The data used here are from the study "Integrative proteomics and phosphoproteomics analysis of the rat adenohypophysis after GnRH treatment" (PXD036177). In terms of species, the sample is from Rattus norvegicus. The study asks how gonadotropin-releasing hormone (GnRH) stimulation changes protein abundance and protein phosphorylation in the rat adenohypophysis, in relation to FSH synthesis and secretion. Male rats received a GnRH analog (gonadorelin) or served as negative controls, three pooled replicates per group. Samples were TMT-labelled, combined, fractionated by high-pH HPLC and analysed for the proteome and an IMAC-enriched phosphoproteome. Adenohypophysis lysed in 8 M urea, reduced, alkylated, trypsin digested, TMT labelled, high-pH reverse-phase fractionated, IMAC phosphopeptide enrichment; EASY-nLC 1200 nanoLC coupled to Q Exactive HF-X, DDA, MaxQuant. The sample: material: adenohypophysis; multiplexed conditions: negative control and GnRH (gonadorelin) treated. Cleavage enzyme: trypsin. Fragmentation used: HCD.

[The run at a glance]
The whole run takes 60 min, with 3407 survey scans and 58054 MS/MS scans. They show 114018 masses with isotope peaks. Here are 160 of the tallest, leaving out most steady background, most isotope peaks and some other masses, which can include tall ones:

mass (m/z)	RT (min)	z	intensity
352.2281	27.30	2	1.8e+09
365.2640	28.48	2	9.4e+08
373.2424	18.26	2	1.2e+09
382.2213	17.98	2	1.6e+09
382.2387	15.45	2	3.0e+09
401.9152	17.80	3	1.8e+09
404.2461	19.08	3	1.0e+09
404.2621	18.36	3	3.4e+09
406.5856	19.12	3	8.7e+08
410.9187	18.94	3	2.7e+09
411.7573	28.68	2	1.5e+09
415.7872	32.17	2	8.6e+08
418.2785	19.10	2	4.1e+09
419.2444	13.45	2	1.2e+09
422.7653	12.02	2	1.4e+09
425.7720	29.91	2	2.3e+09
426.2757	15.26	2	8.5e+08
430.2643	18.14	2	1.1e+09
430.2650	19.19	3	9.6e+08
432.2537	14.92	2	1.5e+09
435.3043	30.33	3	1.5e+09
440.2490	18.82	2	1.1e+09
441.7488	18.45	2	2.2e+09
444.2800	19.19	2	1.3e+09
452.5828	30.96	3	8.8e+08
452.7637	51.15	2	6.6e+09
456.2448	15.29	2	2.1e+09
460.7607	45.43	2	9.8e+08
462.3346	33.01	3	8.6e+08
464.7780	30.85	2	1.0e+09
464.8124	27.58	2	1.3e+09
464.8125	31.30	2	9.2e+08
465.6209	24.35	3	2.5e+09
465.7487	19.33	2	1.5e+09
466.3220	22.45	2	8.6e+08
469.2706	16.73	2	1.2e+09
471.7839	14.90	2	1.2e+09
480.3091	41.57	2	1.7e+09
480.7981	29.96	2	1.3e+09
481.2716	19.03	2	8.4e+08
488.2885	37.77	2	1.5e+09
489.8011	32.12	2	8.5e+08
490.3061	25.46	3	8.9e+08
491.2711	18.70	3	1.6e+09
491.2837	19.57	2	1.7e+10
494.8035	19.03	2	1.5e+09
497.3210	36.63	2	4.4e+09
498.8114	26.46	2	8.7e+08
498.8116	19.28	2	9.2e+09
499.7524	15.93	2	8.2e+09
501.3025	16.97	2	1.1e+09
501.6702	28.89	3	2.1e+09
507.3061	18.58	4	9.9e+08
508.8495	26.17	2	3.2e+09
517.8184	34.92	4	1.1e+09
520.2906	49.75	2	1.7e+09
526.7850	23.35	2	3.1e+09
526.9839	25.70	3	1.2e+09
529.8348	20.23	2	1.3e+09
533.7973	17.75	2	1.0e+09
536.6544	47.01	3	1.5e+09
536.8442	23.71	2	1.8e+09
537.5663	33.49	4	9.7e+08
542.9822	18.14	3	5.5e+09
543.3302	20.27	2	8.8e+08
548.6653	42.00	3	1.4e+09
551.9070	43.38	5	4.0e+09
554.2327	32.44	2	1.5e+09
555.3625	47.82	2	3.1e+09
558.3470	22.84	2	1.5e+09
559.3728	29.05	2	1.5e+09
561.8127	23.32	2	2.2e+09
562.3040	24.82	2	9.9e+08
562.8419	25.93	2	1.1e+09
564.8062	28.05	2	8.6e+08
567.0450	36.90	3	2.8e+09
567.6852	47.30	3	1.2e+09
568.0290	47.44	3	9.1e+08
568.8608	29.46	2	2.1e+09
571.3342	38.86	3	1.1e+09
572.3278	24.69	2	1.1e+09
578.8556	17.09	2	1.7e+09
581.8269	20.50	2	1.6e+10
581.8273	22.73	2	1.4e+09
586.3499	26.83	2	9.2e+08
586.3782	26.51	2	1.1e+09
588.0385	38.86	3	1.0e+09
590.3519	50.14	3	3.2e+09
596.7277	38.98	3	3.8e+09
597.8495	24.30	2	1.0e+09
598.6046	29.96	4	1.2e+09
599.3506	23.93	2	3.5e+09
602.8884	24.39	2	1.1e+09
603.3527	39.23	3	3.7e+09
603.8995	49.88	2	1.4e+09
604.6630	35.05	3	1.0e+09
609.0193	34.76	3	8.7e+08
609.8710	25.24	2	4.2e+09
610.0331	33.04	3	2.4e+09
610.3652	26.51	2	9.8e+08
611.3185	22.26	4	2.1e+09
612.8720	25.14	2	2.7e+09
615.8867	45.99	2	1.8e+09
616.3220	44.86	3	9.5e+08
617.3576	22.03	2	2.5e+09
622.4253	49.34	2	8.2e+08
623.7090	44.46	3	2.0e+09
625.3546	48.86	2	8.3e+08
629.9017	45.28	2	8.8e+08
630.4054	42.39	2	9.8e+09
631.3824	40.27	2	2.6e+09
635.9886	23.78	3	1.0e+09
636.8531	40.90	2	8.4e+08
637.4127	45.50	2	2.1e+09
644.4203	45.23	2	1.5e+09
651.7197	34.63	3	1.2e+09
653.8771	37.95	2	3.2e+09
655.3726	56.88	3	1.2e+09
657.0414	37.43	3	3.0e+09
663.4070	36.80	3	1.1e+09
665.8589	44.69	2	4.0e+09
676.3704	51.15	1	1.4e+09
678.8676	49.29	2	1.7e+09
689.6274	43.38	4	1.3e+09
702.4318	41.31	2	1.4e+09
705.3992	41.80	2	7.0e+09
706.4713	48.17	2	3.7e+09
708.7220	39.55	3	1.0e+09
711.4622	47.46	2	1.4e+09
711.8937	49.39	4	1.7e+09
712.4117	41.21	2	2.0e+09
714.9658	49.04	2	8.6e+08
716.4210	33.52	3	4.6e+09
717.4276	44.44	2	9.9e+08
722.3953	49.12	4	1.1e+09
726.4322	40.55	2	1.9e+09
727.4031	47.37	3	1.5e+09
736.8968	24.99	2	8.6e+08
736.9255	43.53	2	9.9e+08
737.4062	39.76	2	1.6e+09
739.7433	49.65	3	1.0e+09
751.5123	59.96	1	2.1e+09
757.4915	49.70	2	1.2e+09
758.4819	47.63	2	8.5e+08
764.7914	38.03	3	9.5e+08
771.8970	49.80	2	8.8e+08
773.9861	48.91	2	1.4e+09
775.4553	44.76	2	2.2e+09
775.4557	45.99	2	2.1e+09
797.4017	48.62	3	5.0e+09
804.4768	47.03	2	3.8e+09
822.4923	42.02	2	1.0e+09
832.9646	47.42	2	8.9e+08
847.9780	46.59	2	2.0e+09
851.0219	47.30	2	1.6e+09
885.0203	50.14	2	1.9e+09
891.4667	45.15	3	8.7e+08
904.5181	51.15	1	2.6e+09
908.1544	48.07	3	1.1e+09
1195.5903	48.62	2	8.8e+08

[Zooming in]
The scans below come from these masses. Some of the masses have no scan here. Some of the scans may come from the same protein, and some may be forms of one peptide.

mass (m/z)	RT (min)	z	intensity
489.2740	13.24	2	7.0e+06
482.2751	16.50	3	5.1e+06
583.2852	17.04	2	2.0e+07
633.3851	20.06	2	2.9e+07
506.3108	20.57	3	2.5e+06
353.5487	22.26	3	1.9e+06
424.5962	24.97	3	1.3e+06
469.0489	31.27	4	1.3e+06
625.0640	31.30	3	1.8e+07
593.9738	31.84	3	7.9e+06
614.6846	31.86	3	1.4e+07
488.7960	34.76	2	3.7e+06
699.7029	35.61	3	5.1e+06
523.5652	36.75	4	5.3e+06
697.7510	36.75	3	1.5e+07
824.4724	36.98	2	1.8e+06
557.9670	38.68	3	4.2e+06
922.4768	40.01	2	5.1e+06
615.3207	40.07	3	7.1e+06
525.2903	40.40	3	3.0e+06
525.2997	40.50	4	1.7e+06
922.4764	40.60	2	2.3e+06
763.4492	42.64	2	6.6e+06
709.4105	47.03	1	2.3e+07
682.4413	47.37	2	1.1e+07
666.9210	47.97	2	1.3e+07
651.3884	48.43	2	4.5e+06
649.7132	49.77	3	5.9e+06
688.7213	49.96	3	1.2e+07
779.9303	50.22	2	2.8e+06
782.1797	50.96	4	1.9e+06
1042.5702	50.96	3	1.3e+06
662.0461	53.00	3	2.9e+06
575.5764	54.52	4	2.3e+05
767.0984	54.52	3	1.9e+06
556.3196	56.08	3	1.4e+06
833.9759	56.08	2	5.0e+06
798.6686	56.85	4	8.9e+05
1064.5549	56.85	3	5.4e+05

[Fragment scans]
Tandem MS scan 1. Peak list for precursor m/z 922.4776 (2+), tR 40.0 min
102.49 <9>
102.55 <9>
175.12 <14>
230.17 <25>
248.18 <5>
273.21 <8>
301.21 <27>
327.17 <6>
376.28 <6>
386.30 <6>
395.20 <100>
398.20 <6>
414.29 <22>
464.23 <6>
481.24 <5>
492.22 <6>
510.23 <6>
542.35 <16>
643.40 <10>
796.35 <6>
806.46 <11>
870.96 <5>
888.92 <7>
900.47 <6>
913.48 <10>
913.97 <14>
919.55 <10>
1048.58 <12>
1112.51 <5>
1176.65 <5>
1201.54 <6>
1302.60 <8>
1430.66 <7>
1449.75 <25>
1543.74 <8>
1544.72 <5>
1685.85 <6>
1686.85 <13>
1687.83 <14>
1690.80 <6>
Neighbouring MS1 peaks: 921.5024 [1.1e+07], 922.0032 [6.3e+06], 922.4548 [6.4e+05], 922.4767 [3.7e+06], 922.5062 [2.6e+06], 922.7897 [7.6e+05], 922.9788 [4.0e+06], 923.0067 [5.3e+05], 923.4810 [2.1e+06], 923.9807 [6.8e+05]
Fragment ions:
175.12  y1+
230.17  whole tag
273.21  a1+
301.21  b1+
386.30  a2+
395.20  y3+
414.29  b2+
510.23  y4+
542.35  b3+
643.40  b4+
796.35  y7+
806.46  b5+
913.48  precursor-H2O++
913.97  precursor-NH3++
919.55  b6+
1048.58  b7+
1176.65  b8+
1201.54  y10+
1302.60  y11+
1430.66  y12+
1449.75  b11+
1543.74  y13+
Putative peptide: [TMT6plex]-AIQTYLEQTGN[Deamidated]GYR
Assignment confidence: secure

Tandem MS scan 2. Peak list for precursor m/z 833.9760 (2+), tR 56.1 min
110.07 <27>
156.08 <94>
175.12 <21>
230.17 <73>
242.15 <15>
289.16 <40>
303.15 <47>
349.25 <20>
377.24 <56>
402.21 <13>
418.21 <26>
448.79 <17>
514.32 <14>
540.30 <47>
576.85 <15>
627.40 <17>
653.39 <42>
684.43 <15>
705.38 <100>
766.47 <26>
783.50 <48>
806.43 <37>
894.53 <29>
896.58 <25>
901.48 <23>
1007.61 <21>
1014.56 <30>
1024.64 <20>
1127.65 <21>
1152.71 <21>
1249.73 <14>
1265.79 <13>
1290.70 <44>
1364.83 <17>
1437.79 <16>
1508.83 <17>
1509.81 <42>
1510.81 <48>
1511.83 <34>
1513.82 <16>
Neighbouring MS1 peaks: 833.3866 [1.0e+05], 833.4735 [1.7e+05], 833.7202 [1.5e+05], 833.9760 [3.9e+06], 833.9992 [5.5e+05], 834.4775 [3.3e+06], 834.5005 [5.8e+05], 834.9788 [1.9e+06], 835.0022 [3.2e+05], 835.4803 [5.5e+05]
Fragment ions:
175.12  y1+
230.17  whole tag
289.16  y3+
349.25  a1+
377.24  b1+
418.21  y4+
540.30  b2+
653.39  b3+
766.47  b4+
894.53  b5+
901.48  y8+
1007.61  b6+
1014.56  y9+
1127.65  y10+
1249.73  b8+
1290.70  y11+
Putative peptide: [TMT6plex]-FYIIQLLEEGGR
Assignment confidence: secure

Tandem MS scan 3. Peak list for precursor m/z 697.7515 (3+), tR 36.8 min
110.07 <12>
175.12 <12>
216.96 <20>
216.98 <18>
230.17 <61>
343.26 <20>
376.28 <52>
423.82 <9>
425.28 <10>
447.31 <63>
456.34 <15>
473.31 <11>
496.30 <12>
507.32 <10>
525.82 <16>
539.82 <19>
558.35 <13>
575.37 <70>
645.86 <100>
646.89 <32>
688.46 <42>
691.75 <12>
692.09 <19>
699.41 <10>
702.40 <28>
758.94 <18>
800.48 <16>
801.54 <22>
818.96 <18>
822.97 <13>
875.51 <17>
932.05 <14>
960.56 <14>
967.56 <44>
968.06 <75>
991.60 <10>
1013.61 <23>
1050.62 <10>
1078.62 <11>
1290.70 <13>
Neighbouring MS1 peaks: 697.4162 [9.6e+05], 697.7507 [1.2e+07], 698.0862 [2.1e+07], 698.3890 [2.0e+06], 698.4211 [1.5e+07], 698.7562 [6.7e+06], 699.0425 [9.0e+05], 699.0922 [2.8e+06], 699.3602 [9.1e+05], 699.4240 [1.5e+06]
Fragment ions:
230.17  whole tag
376.28  y1+
447.31  y2+
473.31  b2+
496.30  b7++
507.32  y7++
539.82  b8++
558.35  y3-NH3+
575.37  y3+
645.86  b10++
688.46  y4+
691.75  precursor-H2O+++
702.40  b11++
758.94  b12++
801.54  y5+
822.97  b13++
991.60  b7+
1013.61  y7+
1050.62  a8+
1078.62  b8+
1290.70  b10+
Putative peptide: [TMT6plex]-SRPPPINSPDILQAK[TMT6plex]
Assignment confidence: secure

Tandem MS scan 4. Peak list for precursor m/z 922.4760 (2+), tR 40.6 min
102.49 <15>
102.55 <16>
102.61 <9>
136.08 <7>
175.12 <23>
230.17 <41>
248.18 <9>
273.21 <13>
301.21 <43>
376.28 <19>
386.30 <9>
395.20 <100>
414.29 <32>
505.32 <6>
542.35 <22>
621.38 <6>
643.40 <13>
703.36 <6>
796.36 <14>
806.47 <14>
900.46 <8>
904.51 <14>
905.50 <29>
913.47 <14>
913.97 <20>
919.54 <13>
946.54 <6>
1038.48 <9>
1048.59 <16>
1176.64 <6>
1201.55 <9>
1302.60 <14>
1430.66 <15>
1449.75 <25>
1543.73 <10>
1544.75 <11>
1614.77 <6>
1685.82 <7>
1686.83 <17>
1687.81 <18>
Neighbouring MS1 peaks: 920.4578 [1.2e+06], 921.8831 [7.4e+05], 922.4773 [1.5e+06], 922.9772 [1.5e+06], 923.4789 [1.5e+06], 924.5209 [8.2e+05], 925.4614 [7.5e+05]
The same precursor as scan 1. The peaks in common include that scan's b11+, y1+, y3+, y7+, y10+, y11+, y12+ and y13+.
Fragment ions:
136.08  imm Y
175.12  y1+
230.17  whole tag
273.21  a1+
301.21  b1+
386.30  a2+
395.20  y3+
414.29  b2+
542.35  b3+
643.40  b4+
796.36  y7+
806.47  b5+
913.47  precursor-H2O++
913.97  precursor-NH3++
919.54  b6+
1038.48  y9+
1048.59  b7+
1176.64  b8+
1201.55  y10+
1302.60  y11+
1430.66  y12+
1449.75  b11+
1543.73  y13+
Putative peptide: [TMT6plex]-AIQTYLEQTGN[Deamidated]GYR
Assignment confidence: secure

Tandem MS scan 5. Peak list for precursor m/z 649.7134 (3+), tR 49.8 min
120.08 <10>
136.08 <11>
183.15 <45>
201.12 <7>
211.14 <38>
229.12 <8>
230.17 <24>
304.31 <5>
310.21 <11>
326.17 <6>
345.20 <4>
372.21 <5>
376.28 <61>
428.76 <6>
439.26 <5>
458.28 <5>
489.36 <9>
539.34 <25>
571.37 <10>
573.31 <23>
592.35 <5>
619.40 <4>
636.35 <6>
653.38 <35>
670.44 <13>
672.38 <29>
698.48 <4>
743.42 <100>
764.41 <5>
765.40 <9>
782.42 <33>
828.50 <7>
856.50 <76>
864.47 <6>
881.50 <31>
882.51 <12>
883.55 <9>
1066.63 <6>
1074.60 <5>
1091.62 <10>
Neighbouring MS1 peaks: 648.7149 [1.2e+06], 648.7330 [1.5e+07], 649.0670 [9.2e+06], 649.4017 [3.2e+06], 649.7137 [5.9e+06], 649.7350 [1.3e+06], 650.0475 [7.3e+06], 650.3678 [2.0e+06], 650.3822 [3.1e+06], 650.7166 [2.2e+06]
Fragment ions:
136.08  imm Y
183.15  int. LP-CO
201.12  int. LD-CO
211.14  int. LP
229.12  int. LD
230.17  whole tag
310.21  int. PIV
345.20  b1+
376.28  y1+
439.26  int. PIVE
458.28  b2+
539.34  y2+
573.31  b3+
636.35  y3-NH3+
653.38  y3+
672.38  b4+
743.42  b5+
764.41  y4-H2O+
765.40  y4-NH3+
782.42  y4+
856.50  b6+
864.47  y5-NH3+
881.50  y5+
1066.63  b8+
1074.60  y7-NH3+
1091.62  y7+
Putative peptide: [TMT6plex]-DLDVALPIVENYK[TMT6plex]
Assignment confidence: secure

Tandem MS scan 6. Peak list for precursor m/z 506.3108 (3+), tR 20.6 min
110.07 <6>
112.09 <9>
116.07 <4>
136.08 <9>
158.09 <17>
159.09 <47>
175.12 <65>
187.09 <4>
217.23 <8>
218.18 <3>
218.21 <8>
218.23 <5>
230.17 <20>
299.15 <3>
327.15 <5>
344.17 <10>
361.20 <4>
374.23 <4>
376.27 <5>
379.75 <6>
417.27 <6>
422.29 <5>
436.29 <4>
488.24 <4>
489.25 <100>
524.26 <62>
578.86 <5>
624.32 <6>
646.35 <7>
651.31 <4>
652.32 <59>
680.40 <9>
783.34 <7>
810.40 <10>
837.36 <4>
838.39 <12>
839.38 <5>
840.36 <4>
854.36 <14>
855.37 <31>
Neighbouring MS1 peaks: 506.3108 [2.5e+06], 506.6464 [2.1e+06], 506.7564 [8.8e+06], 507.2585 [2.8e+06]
Fragment ions:
112.09  imm R-NH3
158.09  y1-NH3+
175.12  y1+
230.17  whole tag
379.75  b3++
436.29  b4++
578.86  b7++
646.35  y6+
Putative peptide: [TMT6plex]-K[TMT6plex]GNLPTSVSR
Assignment confidence: outside chance

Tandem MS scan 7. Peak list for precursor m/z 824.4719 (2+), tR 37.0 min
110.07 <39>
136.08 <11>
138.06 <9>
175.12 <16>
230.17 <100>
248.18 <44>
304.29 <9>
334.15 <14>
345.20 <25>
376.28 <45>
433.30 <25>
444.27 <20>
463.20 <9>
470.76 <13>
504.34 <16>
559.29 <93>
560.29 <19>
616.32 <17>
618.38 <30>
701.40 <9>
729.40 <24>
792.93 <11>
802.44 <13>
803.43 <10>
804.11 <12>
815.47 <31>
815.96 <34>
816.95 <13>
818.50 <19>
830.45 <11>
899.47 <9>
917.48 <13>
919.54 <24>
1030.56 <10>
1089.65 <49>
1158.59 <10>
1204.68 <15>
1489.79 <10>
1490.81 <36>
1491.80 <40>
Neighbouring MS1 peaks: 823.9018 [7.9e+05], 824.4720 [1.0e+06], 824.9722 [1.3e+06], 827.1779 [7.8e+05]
Fragment ions:
230.17  whole tag
345.20  b1+
376.28  y1+
433.30  y2+
444.27  b2+
504.34  y3+
559.29  b3+
616.32  b4+
618.38  y4+
701.40  a5+
729.40  b5+
815.47  precursor-H2O++
815.96  precursor-NH3++
818.50  y6+
830.45  b6+
899.47  b7-H2O+
917.48  b7+
919.54  y7+
1030.56  b8+
1089.65  y9+
1204.68  y10+
Putative peptide: [TMT6plex]-DVDGLTSINAGK[TMT6plex]
Assignment confidence: secure

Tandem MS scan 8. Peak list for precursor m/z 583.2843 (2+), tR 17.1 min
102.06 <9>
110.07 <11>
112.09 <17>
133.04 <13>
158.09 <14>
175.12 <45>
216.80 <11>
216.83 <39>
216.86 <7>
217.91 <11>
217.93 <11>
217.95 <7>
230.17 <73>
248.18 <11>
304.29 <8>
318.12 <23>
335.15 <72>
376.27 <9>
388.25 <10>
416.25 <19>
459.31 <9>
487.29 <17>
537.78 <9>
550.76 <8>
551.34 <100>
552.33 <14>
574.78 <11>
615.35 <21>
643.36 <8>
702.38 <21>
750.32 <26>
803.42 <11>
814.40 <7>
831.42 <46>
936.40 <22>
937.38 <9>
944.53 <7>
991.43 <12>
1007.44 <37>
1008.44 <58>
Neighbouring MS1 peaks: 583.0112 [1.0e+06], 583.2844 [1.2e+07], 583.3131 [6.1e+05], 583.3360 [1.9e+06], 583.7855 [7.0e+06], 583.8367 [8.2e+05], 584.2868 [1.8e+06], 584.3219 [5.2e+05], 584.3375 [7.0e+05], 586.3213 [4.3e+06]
Fragment ions:
102.06  imm E
112.09  imm R-NH3
133.04  imm C(cam)
158.09  y1-NH3+
175.12  y1+
230.17  whole tag
318.12  y2-NH3+
335.15  y2+
388.25  a1+
416.25  b1+
487.29  b2+
574.78  precursor-NH3++
615.35  b3+
702.38  b4+
750.32  y6+
814.40  b5-NH3+
831.42  b5+
Putative peptide: [TMT6plex]-WAQSEC[Carbamidomethyl]R
Assignment confidence: secure

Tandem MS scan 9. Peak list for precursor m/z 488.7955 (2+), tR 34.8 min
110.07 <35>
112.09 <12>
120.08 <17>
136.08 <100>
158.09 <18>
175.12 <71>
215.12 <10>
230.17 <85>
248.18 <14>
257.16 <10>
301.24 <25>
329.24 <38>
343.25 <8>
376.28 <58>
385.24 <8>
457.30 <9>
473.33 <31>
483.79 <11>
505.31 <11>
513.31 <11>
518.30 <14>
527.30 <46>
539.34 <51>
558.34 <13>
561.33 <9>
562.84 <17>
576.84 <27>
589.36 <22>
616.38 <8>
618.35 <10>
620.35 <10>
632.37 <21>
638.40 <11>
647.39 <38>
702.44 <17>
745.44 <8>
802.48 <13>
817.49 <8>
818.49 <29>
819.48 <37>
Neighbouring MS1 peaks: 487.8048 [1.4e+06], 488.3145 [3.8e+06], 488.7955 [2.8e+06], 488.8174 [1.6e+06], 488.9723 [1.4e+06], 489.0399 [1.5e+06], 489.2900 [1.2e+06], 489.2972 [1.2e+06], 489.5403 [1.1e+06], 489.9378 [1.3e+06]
Fragment ions:
112.09  imm R-NH3
158.09  y1-NH3+
175.12  y1+
215.12  y2-NH3+
230.17  whole tag
561.33  b3+
616.38  y6+
632.37  b4+
745.44  b5+
802.48  b6+
Putative peptide: [TMT6plex]-MSLALGR
Assignment confidence: probable

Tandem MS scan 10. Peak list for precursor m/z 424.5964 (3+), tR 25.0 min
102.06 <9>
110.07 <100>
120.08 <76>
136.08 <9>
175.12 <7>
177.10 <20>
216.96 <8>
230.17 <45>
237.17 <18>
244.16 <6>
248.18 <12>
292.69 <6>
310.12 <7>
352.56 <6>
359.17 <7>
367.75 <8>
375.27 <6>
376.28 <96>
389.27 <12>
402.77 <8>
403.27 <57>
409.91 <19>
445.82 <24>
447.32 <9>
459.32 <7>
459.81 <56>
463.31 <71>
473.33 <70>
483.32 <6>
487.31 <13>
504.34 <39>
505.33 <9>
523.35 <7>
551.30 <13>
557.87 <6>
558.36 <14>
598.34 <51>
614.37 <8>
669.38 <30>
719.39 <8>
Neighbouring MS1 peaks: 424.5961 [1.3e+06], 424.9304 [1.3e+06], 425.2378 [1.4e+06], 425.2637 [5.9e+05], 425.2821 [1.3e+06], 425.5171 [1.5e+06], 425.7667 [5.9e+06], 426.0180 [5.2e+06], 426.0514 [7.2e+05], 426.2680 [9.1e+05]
Fragment ions:
230.17  whole tag
244.16  y2-NH3++
376.28  y1+
483.32  b3+
487.31  y2-NH3+
504.34  y2+
598.34  b4+
669.38  b5+
Putative peptide: [TMT6plex]-GPVDAVQK[TMT6plex]
Assignment confidence: secure

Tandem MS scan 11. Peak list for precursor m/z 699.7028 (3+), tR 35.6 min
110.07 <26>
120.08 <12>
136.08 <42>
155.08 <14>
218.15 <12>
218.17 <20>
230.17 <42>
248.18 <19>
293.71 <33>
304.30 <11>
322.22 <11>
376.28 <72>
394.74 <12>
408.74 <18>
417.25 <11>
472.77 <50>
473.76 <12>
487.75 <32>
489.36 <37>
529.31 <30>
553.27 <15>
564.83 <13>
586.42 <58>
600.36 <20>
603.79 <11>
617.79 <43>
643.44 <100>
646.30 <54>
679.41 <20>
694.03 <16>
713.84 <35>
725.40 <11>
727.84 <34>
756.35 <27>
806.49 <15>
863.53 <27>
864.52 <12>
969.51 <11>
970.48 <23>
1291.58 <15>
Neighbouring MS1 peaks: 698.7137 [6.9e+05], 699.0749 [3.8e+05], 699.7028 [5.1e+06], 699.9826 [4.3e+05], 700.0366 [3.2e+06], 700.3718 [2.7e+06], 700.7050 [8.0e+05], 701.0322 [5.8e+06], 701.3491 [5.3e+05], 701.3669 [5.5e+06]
Fragment ions:
136.08  imm Y
155.08  int. GP
230.17  whole tag
293.71  y3++
322.22  y4++
376.28  y1+
487.75  b6++
489.36  y2+
553.27  b7++
586.42  y3+
617.79  b8++
643.44  y4+
646.30  b9++
694.03  precursor-NH3+++
727.84  b10++
756.35  b11++
806.49  y5+
863.53  y6+
Putative peptide: [TMT6plex]-RLGC[Carbamidomethyl]EEMEGYGPLK[TMT6plex]
Assignment confidence: secure

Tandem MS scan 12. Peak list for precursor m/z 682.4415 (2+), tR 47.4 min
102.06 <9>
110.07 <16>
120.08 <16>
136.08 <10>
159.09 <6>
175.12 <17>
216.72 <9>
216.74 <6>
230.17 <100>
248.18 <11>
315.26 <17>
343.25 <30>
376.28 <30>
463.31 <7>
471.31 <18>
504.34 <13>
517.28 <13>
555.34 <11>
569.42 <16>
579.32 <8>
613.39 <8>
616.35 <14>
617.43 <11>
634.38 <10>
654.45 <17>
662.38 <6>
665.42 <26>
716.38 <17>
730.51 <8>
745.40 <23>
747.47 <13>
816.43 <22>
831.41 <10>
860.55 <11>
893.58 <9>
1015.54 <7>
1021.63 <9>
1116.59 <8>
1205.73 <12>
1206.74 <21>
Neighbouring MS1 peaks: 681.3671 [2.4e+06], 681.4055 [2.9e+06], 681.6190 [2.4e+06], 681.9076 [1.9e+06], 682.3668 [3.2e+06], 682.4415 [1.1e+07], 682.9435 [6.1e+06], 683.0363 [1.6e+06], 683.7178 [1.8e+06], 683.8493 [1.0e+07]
Fragment ions:
136.08  imm Y
230.17  whole tag
315.26  a1+
343.25  b1+
376.28  y1+
471.31  b2+
504.34  y2+
617.43  y3+
634.38  b3+
730.51  y4+
747.47  b4+
860.55  b5+
893.58  y5+
1021.63  y6+
Putative peptide: [TMT6plex]-LQYLLQK[TMT6plex]
Assignment confidence: secure

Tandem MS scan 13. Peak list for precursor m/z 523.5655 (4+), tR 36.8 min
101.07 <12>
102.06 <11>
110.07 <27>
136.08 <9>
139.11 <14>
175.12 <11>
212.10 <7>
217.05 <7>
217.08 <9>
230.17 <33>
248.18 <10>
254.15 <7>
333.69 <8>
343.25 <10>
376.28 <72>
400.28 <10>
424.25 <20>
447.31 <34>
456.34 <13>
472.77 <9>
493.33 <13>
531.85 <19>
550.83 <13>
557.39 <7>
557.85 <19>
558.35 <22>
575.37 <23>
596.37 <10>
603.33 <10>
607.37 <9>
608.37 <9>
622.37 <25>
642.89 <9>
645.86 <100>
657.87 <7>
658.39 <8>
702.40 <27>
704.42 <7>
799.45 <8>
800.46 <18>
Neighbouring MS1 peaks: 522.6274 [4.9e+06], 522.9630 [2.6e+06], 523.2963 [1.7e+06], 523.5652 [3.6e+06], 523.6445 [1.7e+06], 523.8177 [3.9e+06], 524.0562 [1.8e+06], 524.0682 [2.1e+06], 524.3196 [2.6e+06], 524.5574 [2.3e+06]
The same neutral mass as scan 3, at another charge and at about the same time. The peaks in common include that scan's b10++, b11++, y1+, y2+ and y3+.
Fragment ions:
101.07  imm Q
230.17  whole tag
376.28  y1+
447.31  y2+
550.83  y8++
558.35  y3-NH3+
575.37  y3+
645.86  b10++
702.40  b11++
Putative peptide: [TMT6plex]-SRPPPINSPDILQAK[TMT6plex]
Assignment confidence: probable

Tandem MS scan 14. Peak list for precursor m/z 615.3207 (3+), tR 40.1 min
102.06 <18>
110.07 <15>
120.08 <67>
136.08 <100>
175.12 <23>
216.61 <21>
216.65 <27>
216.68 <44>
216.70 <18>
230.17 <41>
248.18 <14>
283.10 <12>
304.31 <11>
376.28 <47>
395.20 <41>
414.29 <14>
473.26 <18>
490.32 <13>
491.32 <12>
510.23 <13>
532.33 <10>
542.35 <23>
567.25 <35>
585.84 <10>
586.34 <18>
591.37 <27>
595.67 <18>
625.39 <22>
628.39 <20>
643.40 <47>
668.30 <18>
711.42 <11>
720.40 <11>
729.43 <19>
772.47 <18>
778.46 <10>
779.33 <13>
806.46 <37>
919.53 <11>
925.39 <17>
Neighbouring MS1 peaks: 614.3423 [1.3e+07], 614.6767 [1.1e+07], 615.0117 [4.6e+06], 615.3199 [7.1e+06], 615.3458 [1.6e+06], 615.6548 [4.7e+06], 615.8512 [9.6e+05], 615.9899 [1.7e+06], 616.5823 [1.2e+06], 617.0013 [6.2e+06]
The same neutral mass as scan 1, at another charge and at about the same time. Shared peaks include scan 1's b2+, b3+, b4+, b5+, b6+, y1+, y3+ and y4+.
Fragment ions:
102.06  imm E
136.08  imm Y
175.12  y1+
230.17  whole tag
395.20  y3+
414.29  b2+
510.23  y4+
542.35  b3+
567.25  y5+
625.39  b4-H2O+
643.40  b4+
668.30  y6+
778.46  a5+
779.33  y7-NH3+
806.46  b5+
919.53  b6+
925.39  y8+
Putative peptide: [TMT6plex]-AIQTYLEQTGN[Deamidated]GYR
Assignment confidence: secure

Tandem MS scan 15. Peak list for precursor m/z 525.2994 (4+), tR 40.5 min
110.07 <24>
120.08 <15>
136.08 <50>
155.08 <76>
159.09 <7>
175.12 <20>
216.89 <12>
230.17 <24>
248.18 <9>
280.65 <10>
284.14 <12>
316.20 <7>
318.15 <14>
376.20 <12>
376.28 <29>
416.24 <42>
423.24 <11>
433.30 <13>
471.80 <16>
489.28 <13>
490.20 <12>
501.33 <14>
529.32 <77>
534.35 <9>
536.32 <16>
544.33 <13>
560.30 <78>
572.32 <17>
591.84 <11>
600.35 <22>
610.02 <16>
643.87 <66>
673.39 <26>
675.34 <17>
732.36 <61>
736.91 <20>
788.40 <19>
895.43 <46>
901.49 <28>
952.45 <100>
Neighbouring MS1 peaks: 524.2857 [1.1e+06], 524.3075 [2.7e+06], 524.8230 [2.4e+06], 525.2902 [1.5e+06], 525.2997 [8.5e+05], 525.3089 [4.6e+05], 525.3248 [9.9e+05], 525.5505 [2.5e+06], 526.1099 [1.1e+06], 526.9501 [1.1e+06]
Fragment ions:
159.09  imm W
230.17  whole tag
376.28  y1+
416.24  b2+
471.80  y6++
501.33  a3+
529.32  b3+
536.32  y7++
591.84  y8-NH3++
600.35  y8++
643.87  y9++
736.91  y10++
Putative peptide: [TMT6plex]-GEIPWSQELRPEAK[TMT6plex]
Assignment confidence: secure

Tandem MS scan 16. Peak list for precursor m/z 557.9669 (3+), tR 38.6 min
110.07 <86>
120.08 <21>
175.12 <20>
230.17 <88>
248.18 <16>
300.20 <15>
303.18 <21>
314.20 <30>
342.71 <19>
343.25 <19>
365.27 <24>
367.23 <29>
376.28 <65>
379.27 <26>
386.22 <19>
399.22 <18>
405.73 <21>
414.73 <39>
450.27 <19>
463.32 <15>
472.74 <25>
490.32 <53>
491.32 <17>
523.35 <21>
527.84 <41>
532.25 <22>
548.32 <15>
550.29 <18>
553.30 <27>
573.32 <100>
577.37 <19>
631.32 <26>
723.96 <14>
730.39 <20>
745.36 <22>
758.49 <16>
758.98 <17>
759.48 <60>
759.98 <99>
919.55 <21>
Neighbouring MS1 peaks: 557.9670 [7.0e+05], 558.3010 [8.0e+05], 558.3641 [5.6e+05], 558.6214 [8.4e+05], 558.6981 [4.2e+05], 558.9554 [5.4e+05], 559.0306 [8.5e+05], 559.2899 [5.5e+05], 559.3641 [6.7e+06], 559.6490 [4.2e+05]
Fragment ions:
110.07  imm H
120.08  imm F
175.12  y1+
230.17  whole tag
314.20  b3++
342.71  b4++
343.25  b1+
386.22  b5++
405.73  b6-H2O++
414.73  b6++
490.32  b2+
550.29  b9++
573.32  y5+
745.36  y7+
Putative peptide: [TMT6plex]-IFHGSGVGDPFGPR
Assignment confidence: secure

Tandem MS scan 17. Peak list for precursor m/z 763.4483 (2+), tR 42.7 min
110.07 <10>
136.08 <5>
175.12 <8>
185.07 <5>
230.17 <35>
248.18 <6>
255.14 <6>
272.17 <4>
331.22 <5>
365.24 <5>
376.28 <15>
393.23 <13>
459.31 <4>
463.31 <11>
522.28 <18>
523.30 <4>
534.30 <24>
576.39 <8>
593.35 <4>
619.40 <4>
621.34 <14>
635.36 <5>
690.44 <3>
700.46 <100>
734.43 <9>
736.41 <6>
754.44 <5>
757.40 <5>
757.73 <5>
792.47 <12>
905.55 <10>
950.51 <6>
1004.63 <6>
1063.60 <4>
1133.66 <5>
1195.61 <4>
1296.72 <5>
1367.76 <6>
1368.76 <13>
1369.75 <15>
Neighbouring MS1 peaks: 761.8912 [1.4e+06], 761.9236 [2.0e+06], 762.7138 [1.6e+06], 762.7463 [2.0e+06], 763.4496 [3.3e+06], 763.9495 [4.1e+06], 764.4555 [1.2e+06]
Fragment ions:
136.08  imm Y
230.17  whole tag
365.24  a1+
376.28  y1+
393.23  b1+
463.31  y2+
522.28  b2+
576.39  y3+
593.35  a3+
621.34  b3+
734.43  b4+
754.44  precursor-H2O++
792.47  y5+
905.55  y6+
950.51  b6+
1004.63  y7+
1063.60  b7+
1133.66  y8+
Putative peptide: [TMT6plex]-YEVISEISK[TMT6plex]
Assignment confidence: secure

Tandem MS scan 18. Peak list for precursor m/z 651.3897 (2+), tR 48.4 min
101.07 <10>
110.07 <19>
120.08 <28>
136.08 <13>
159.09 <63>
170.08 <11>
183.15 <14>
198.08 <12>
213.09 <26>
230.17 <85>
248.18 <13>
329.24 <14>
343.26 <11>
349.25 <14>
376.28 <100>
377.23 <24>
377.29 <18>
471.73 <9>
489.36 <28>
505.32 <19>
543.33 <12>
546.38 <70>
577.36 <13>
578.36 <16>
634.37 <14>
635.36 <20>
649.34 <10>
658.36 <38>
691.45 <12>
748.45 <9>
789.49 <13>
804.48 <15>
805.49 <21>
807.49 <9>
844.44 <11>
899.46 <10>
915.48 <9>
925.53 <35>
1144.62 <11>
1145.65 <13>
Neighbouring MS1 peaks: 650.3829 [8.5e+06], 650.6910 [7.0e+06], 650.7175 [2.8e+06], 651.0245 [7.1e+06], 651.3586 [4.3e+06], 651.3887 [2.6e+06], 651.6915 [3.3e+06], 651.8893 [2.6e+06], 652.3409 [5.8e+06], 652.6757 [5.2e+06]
Fragment ions:
120.08  imm F
230.17  whole tag
349.25  a1+
376.28  y1+
377.23  b1+
925.53  y6+
Putative peptide: [TMT6plex]-FPSAFFK[TMT6plex]
Assignment confidence: probable

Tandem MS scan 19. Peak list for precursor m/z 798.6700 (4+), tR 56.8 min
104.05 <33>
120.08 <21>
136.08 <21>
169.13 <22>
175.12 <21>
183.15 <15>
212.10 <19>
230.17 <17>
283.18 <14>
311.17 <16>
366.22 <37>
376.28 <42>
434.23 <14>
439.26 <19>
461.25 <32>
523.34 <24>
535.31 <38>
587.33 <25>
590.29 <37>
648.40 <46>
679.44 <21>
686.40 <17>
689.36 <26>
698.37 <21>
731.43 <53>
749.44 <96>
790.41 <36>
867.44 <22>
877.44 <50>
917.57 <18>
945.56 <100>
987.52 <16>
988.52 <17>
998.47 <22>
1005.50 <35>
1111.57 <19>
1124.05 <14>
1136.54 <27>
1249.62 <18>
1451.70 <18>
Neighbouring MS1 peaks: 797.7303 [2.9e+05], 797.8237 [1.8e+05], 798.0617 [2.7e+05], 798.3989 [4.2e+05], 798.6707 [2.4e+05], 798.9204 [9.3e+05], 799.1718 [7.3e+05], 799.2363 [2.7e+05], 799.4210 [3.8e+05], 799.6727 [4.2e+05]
Fragment ions:
104.05  imm M
120.08  imm F
175.12  y1+
212.10  int. PGG
230.17  whole tag
311.17  int. VPGG
461.25  y4+
535.31  b3+
590.29  y5+
648.40  b4+
689.36  y6+
731.43  b5-H2O+
749.44  b5+
790.41  y7+
877.44  y8+
945.56  b7+
1005.50  y9+
1124.05  y22++
1136.54  y10+
1249.62  y11+
1451.70  y13+
Putative peptide: [TMT6plex]-ASFITPVPGGVGPMTVAMLMQSTVESAQR
Assignment confidence: secure

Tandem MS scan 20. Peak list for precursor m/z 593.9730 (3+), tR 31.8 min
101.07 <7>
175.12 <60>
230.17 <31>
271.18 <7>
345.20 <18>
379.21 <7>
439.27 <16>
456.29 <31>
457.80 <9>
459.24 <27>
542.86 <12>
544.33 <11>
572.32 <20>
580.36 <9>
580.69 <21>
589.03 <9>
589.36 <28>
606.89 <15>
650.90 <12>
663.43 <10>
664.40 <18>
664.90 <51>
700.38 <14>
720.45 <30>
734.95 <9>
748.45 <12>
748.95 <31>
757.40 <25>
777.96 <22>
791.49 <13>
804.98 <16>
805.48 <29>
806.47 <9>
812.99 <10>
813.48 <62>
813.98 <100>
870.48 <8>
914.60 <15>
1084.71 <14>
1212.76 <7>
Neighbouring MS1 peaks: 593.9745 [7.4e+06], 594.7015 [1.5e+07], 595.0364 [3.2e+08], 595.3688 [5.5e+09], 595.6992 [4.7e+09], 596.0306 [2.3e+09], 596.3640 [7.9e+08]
Fragment ions:
230.17  whole tag
544.33  y3-H2O+
Putative peptide: [TMT6plex]-MNHFGC[Carbamidomethyl]LEDAK[TMT6plex]
Assignment confidence: uncertain
Other possibilities: [TMT6plex]-DNPQHGRGREPMR picked at isotope +1 (outside chance)

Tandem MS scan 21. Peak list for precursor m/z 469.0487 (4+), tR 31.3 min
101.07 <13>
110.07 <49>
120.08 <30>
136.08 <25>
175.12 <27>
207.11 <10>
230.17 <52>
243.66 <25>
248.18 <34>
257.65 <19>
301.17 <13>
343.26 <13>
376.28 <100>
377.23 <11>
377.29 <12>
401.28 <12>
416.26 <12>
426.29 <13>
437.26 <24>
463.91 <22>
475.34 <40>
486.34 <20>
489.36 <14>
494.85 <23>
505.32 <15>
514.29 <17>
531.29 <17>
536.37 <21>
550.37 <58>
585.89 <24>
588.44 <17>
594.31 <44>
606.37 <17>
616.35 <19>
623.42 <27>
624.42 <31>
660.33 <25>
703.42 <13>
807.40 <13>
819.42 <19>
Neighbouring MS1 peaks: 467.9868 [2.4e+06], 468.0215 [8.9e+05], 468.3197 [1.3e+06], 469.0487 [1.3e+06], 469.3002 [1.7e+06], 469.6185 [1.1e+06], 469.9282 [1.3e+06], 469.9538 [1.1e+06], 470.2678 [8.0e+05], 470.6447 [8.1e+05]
Fragment ions:
101.07  imm Q
230.17  whole tag
376.28  y1+
401.28  b3++
486.34  b5++
505.32  y2+
550.37  b6++
585.89  b7++
606.37  y3+
703.42  y4+
Putative peptide: [TMT6plex]-K[TMT6plex]ITIGQAPTEK[TMT6plex]
Assignment confidence: secure
Probable co-eluting peptide: [TMT6plex]-FHSFEDQLR/3 at m/z 469.91, with y1+ 175.12, y3+ 416.26, y4+ 531.29, y5+ 660.33, y6+ 807.40

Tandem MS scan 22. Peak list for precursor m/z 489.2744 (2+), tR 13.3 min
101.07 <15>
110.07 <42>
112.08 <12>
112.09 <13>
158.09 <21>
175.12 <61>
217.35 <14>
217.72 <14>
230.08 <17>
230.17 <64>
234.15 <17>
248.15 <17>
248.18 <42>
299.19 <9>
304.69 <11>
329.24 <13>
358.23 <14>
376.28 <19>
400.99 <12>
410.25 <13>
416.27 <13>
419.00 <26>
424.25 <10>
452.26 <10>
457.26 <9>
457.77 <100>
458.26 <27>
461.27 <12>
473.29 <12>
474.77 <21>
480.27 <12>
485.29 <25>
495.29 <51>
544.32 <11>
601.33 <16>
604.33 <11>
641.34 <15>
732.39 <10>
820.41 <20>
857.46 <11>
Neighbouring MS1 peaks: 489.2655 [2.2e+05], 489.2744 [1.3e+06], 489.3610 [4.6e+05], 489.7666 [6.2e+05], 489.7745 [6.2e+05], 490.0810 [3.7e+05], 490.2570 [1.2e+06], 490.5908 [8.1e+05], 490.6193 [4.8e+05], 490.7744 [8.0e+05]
Fragment ions:
101.07  imm Q
112.09  imm R-NH3
158.09  y1-NH3+
175.12  y1+
230.17  whole tag
473.29  b3+
480.27  precursor-H2O++
604.33  b4+
732.39  b5+
Putative peptide: [TMT6plex]-SGVMQAR
Assignment confidence: probable

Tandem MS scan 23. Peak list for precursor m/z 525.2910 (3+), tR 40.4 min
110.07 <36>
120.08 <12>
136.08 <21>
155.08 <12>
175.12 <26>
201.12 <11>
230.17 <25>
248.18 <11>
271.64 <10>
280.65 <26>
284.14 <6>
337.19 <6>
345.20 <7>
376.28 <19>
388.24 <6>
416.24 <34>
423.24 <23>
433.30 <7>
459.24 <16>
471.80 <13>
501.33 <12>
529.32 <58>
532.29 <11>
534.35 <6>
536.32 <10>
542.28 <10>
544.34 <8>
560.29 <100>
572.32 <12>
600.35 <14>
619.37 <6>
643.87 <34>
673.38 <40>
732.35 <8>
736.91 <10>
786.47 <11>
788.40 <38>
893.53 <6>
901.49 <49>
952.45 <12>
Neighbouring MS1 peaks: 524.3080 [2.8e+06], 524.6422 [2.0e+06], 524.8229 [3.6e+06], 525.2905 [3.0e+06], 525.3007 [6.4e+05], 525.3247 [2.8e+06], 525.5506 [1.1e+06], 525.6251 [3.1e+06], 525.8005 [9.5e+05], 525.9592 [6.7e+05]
Fragment ions:
110.07  imm H
120.08  imm F
175.12  y1+
230.17  whole tag
271.64  y4-H2O++
280.65  y4++
337.19  y5++
345.20  b1+
423.24  y3+
459.24  b2+
532.29  a3+
542.28  b3-H2O+
560.29  b3+
673.38  b4+
786.47  y6+
788.40  b5+
901.49  b6+
Putative peptide: [TMT6plex]-DNTIN[Deamidated]LIHTFR
Assignment confidence: secure

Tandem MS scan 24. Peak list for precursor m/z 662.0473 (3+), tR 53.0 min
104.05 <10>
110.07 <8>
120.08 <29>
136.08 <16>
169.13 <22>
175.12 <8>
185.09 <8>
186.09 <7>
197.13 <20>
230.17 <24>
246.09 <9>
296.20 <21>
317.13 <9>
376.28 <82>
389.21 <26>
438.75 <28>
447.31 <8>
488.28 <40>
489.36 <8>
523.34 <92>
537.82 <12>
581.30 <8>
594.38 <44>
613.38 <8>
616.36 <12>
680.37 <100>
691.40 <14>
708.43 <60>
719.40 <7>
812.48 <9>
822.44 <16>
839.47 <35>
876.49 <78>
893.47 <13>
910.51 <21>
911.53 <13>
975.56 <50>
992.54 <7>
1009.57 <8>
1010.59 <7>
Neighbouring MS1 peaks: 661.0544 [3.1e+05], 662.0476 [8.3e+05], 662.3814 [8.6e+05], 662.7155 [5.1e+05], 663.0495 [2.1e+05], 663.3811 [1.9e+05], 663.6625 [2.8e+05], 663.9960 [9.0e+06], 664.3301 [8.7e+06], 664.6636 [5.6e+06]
Fragment ions:
104.05  imm M
120.08  imm F
169.13  int. VP-CO
186.09  int. NA
197.13  int. VP
230.17  whole tag
246.09  int. MN
296.20  int. VPV
317.13  int. AMN
376.28  y1+
523.34  y2+
581.30  b3+
594.38  y3+
616.36  b4-CH4SO+
680.37  b4+
691.40  y4-NH3+
708.43  y4+
812.48  b6-CH4SO+
822.44  y5-NH3+
839.47  y5+
876.49  b6+
910.51  y6+
975.56  b7+
992.54  y7-NH3+
1009.57  y7+
Putative peptide: [TMT6plex]-M[Oxidation]FGVPVVVAMNAFK[TMT6plex]
Assignment confidence: secure

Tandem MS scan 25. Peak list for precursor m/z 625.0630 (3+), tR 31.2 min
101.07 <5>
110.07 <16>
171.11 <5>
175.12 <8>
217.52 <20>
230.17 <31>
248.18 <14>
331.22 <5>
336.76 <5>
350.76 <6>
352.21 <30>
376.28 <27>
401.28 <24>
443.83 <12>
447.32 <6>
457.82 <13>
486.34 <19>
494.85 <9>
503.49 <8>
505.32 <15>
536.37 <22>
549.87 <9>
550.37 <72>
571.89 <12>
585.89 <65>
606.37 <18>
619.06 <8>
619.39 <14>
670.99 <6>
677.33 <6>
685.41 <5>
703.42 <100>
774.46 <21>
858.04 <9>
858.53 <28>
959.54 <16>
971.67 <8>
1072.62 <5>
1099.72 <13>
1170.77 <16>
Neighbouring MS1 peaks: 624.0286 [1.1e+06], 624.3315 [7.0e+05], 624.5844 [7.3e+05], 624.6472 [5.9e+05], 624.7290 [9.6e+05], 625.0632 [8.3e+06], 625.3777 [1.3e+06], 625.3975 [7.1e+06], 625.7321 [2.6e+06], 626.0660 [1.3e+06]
The same neutral mass as scan 21, in a different charge state and at about the same time. The peaks in common include scan 21's b3++, b5++, b6++, b7++, y1+, y2+, y3+ and y4+.
Fragment ions:
101.07  imm Q
171.11  int. IG
230.17  whole tag
350.76  b2++
352.21  y4++
376.28  y1+
401.28  b3++
457.82  b4++
486.34  b5++
505.32  y2+
550.37  b6++
585.89  b7++
606.37  y3+
619.06  precursor-H2O+++
619.39  precursor-NH3+++
685.41  y4-H2O+
703.42  y4+
774.46  y5+
959.54  y7+
971.67  b5+
1072.62  y8+
1099.72  b6+
1170.77  b7+
Putative peptide: [TMT6plex]-K[TMT6plex]ITIGQAPTEK[TMT6plex]
Assignment confidence: secure

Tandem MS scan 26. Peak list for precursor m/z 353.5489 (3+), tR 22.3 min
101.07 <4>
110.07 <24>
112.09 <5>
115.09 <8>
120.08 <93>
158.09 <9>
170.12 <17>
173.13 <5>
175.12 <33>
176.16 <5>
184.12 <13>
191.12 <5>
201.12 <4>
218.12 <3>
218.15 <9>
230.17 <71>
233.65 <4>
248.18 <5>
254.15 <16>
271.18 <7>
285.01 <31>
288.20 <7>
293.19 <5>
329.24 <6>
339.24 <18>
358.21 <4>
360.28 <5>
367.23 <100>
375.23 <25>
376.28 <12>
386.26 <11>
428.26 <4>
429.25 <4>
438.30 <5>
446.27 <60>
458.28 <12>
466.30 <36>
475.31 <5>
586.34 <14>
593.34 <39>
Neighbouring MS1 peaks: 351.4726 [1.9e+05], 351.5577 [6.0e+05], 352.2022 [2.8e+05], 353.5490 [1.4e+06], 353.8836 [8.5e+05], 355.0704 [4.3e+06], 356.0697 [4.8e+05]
Fragment ions:
110.07  imm H
112.09  imm R-NH3
120.08  imm F
158.09  y1-NH3+
173.13  int. SL-CO
175.12  y1+
184.12  b1++
201.12  int. SL
230.17  whole tag
233.65  b2++
271.18  y2-NH3+
288.20  y2+
339.24  a1+
358.21  y3-NH3+
367.23  b1+
375.23  y3+
428.26  y4-H2O+
438.30  a2+
446.27  y4+
466.30  b2+
593.34  y5+
Putative peptide: [TMT6plex]-HVFASLR
Assignment confidence: secure

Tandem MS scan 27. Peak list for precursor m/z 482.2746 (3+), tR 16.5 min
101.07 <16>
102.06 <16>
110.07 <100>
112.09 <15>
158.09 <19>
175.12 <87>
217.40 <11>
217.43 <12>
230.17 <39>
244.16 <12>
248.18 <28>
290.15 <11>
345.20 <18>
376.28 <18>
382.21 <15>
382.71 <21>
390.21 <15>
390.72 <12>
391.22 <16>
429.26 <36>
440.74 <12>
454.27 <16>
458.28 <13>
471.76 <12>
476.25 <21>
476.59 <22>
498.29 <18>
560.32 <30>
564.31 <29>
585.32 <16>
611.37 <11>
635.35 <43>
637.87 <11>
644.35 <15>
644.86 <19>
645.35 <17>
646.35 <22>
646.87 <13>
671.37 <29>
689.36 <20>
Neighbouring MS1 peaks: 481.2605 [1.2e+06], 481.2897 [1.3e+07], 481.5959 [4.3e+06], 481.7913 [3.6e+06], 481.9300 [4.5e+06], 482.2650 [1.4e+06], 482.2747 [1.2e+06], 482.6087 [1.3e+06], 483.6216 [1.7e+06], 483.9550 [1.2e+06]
Fragment ions:
101.07  imm Q
102.06  imm E
112.09  imm R-NH3
158.09  y1-NH3+
175.12  y1+
230.17  whole tag
390.21  y3+
471.76  b6++
476.59  precursor-NH3+++
498.29  b2-NH3+
560.32  y5+
585.32  b8++
611.37  b3-NH3+
689.36  y6+
Putative peptide: [TMT6plex]-REIQEGLNTR
Assignment confidence: secure

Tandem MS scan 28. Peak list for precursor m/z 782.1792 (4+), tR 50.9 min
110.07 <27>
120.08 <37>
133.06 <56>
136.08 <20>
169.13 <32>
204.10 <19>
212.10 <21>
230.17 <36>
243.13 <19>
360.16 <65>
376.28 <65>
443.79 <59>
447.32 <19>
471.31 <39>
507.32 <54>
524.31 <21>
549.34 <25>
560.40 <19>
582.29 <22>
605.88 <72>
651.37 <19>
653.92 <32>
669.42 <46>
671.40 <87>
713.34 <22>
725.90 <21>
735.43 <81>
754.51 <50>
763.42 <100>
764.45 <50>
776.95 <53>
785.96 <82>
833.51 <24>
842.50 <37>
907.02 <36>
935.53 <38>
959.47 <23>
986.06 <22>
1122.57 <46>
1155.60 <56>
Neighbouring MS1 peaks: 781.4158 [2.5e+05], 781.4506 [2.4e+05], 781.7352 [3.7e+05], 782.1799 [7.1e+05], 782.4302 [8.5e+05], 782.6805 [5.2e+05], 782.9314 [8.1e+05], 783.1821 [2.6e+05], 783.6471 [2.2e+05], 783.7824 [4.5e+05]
Fragment ions:
110.07  imm H
120.08  imm F
133.06  y1+
204.10  y2+
212.10  int. PN
230.17  whole tag
243.13  int. LE
443.79  b4++
549.34  b6++
605.88  b7++
671.40  b8++
713.34  y7+
735.43  b9++
776.95  b10-H2O++
785.96  b10++
842.50  b11++
907.02  b12++
935.53  b13++
959.47  y9+
986.06  b14++
1155.60  y11+
Putative peptide: [TMT6plex]-DAIK[TMT6plex]PNLMQTLEGTPVFVHAGPFAN
Assignment confidence: secure

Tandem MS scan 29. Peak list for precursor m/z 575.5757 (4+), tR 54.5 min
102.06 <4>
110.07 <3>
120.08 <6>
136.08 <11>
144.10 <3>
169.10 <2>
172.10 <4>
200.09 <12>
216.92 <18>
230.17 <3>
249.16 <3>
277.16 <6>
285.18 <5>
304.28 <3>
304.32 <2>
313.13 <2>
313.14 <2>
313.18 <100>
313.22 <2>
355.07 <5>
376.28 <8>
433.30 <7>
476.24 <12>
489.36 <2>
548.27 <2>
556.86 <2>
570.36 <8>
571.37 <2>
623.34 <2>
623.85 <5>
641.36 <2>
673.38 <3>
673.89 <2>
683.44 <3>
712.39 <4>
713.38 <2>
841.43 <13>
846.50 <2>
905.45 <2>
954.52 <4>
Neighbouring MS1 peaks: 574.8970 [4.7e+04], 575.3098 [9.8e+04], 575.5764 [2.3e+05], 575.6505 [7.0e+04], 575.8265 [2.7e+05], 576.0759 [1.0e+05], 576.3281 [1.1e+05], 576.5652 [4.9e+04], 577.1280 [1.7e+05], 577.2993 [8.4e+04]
Fragment ions:
102.06  imm E
110.07  imm H
120.08  imm F
136.08  imm Y
230.17  whole tag
376.28  y1+
433.30  y2+
570.36  y3+
623.34  b3-H2O+
623.85  y9++
641.36  b3+
673.38  y10++
683.44  y4+
712.39  b4+
841.43  b5+
846.50  y5+
954.52  b6+
Putative peptide: [TMT6plex]-FYTAEIVSALEYLHGK[TMT6plex]
Assignment confidence: secure

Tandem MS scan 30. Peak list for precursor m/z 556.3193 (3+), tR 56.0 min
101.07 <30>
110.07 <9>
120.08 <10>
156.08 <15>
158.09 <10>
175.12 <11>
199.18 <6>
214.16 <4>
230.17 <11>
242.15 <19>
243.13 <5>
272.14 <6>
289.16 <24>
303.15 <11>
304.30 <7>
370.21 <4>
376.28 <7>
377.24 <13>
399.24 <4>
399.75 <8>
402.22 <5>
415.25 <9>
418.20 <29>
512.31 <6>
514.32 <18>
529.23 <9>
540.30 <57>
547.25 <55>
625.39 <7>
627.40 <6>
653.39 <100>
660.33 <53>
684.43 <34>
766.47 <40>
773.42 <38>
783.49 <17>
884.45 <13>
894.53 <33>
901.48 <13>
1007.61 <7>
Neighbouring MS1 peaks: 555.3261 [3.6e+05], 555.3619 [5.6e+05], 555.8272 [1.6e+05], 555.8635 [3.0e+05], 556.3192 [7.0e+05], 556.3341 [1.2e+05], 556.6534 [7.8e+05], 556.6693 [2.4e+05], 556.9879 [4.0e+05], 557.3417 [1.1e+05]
Same neutral mass as scan 2, in a different charge state and at about the same time. The peaks in common include scan 2's b3+, b4+, b5+, b6+, y1+, y3+, y4+ and y8+.
Fragment ions:
101.07  imm Q
120.08  imm F
158.09  y1-NH3+
175.12  y1+
214.16  int. IQ-CO
230.17  whole tag
242.15  int. IQ
243.13  int. LE
272.14  y3-NH3+
289.16  y3+
377.24  b1+
418.20  y4+
512.31  a2+
529.23  y5-H2O+
540.30  b2+
547.25  y5+
625.39  a3+
653.39  b3+
660.33  y6+
766.47  b4+
773.42  y7+
884.45  y8-NH3+
894.53  b5+
901.48  y8+
1007.61  b6+
Putative peptide: [TMT6plex]-FYIIQLLEEGGR
Assignment confidence: secure

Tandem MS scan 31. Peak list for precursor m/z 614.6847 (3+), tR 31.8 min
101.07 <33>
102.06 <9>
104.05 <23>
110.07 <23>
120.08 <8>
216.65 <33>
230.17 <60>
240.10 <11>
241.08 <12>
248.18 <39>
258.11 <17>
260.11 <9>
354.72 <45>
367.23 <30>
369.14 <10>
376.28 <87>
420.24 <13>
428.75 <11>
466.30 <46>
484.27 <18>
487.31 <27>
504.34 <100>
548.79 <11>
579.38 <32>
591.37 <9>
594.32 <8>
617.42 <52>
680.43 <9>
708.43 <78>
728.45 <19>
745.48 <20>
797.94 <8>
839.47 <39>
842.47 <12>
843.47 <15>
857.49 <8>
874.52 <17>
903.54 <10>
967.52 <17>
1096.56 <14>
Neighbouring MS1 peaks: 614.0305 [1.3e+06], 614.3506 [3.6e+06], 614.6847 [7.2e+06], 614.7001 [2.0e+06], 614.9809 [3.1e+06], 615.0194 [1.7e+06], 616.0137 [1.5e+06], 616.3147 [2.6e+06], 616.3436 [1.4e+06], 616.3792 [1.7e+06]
Fragment ions:
101.07  imm Q
102.06  imm E
104.05  imm M
110.07  imm H
230.17  whole tag
240.10  int. QE-H2O
258.11  int. QE
260.11  int. MQ
354.72  b4++
367.23  b1+
376.28  y1+
420.24  b5++
466.30  b2+
484.27  b6++
487.31  y2-NH3+
504.34  y2+
548.79  b7++
579.38  b3+
617.42  y3+
680.43  a4+
708.43  b4+
728.45  y4-NH3+
745.48  y4+
839.47  b5+
857.49  y5-NH3+
874.52  y5+
967.52  b6+
1096.56  b7+
Putative peptide: [TMT6plex]-HVLEMQEQLQK[TMT6plex] picked at isotope +1
Assignment confidence: secure

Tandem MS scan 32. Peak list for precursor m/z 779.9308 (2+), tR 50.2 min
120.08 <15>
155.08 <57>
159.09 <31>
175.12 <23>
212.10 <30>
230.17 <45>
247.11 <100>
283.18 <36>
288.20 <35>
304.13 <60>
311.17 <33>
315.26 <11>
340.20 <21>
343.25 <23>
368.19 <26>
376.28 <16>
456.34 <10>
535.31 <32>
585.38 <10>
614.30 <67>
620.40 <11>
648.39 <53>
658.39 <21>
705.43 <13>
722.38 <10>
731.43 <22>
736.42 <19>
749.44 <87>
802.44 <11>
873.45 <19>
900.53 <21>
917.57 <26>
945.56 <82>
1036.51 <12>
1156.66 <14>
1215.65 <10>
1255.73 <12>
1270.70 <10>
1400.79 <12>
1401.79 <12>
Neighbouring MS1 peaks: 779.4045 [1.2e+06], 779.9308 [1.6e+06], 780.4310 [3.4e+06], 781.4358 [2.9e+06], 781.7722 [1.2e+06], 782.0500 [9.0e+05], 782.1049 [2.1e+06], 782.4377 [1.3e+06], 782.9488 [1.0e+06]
Against scan 19, this peptide measures about 1632.80 Da lighter. Recurring here: scan 19's b3+, b4+, b5+ and b7+.
Fragment ions:
120.08  imm F
155.08  int. PG
212.10  int. PGG
230.17  whole tag
247.11  y2+
304.13  y3+
311.17  int. VPGG
368.19  int. PGGVG
535.31  b3+
614.30  y7+
620.40  a4+
648.39  b4+
731.43  b5-H2O+
749.44  b5+
917.57  a7+
945.56  b7+
1156.66  b10+
1255.73  b11+
Putative peptide: [TMT6plex]-ASFITPVPGGVGPM
Assignment confidence: secure

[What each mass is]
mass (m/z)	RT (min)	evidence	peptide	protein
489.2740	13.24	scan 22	[TMT6plex]-SGVMQAR	Dock11
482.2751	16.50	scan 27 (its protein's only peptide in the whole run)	[TMT6plex]-REIQEGLNTR	Atp6v0a2 (rests on one peptide)
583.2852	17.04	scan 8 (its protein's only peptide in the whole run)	[TMT6plex]-WAQSEC[Carbamidomethyl]R	Cog6 (rests on one peptide)
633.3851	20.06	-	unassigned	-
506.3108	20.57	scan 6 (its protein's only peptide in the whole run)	[TMT6plex]-K[TMT6plex]GNLPTSVSR (only a guess)	Mcur1, if the peptide is right (rests on one peptide)
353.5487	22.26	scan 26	[TMT6plex]-HVFASLR	Dock11
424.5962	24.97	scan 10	[TMT6plex]-GPVDAVQK[TMT6plex]	Plxnb2
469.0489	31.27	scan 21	[TMT6plex]-K[TMT6plex]ITIGQAPTEK[TMT6plex]	Mthfd1
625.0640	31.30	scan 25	[TMT6plex]-K[TMT6plex]ITIGQAPTEK[TMT6plex]	Mthfd1
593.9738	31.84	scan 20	[TMT6plex]-MNHFGC[Carbamidomethyl]LEDAK[TMT6plex] (uncertain)	Parp3, if the peptide is right
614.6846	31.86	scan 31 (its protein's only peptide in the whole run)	[TMT6plex]-HVLEMQEQLQK[TMT6plex] picked at isotope +1	Atp6v0a2 (rests on one peptide)
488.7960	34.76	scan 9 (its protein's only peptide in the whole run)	[TMT6plex]-MSLALGR	Rimbp2 (rests on one peptide)
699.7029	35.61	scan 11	[TMT6plex]-RLGC[Carbamidomethyl]EEMEGYGPLK[TMT6plex]	Pdpk1
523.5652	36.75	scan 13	[TMT6plex]-SRPPPINSPDILQAK[TMT6plex]	Parp3
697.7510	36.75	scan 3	[TMT6plex]-SRPPPINSPDILQAK[TMT6plex]	Parp3
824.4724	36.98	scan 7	[TMT6plex]-DVDGLTSINAGK[TMT6plex]	Mthfd1
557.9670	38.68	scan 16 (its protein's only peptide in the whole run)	[TMT6plex]-IFHGSGVGDPFGPR	Spryd3 (rests on one peptide)
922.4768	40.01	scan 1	[TMT6plex]-AIQTYLEQTGN[Deamidated]GYR	Parp3
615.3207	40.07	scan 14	[TMT6plex]-AIQTYLEQTGN[Deamidated]GYR	Parp3
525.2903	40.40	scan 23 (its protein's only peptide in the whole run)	[TMT6plex]-DNTIN[Deamidated]LIHTFR	Arpc2 (rests on one peptide)
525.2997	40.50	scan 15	[TMT6plex]-GEIPWSQELRPEAK[TMT6plex]	Pdpk1
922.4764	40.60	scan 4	[TMT6plex]-AIQTYLEQTGN[Deamidated]GYR	Parp3
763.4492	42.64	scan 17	[TMT6plex]-YEVISEISK[TMT6plex]	Dock11
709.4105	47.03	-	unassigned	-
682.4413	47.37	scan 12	[TMT6plex]-LQYLLQK[TMT6plex]	Tatdn3
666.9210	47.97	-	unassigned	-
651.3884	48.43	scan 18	[TMT6plex]-FPSAFFK[TMT6plex]	Dock11
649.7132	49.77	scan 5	[TMT6plex]-DLDVALPIVENYK[TMT6plex]	Tatdn3
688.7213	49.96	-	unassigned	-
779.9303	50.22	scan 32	[TMT6plex]-ASFITPVPGGVGPM	Mthfd1 (or a close relative)
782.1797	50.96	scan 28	[TMT6plex]-DAIK[TMT6plex]PNLMQTLEGTPVFVHAGPFAN	Mthfd1
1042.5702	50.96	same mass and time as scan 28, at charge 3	[TMT6plex]-DAIK[TMT6plex]PNLMQTLEGTPVFVHAGPFAN	Mthfd1
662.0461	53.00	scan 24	[TMT6plex]-M[Oxidation]FGVPVVVAMNAFK[TMT6plex]	Mthfd1
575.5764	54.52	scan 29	[TMT6plex]-FYTAEIVSALEYLHGK[TMT6plex]	Pdpk1
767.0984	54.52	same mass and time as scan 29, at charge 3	[TMT6plex]-FYTAEIVSALEYLHGK[TMT6plex]	Pdpk1
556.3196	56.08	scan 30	[TMT6plex]-FYIIQLLEEGGR	Parp3
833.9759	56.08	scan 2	[TMT6plex]-FYIIQLLEEGGR	Parp3
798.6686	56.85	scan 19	[TMT6plex]-ASFITPVPGGVGPMTVAMLMQSTVESAQR	Mthfd1
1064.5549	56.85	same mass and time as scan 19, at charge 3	[TMT6plex]-ASFITPVPGGVGPMTVAMLMQSTVESAQR	Mthfd1

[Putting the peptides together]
- Scans 1, 2, 3, 4, 13, 14 and 30: 3 peptides of Poly [ADP-ribose] polymerase (Parp3, A0A8I5ZLL0). These scans cover residues 80-91, 261-275 and 331-344 of its 526 residues. Scan 20 may belong here too.
- Scans 5 and 12: 2 peptides of TatD DNase domain containing 3 (Tatdn3, M0R5U3). These scans cover residues 129-141 and 310-316 of its 316 residues.
- Scans 7, 19, 21, 24, 25, 28 and 32: 6 peptides of C-1-tetrahydrofolate synthase, cytoplasmic (Mthfd1, P27653). These scans cover residues 123-134, 265-293, 543-553, 617-641 and 747-760 of its 935 residues. 1 of the peptides could also come from a close relative.
- Scans 11, 15 and 29: 3 peptides of 3-phosphoinositide-dependent protein kinase 1 (Pdpk1, O55173). These scans cover residues 187-202, 327-340 and 499-512 of its 559 residues.
- Scans 17, 18, 22 and 26: 4 peptides of Dedicator of cytokinesis 11 (Dock11, A0A0G2JV16). These scans cover residues 1373-1379, 1468-1474, 1480-1486 and 1725-1733 of its 2086 residues.
- Scans 27 and 31: 2 peptides of V-type proton ATPase subunit a (Atp6v0a2, Q2I6B1). These scans cover residues 93-103 and 260-269 of its 856 residues.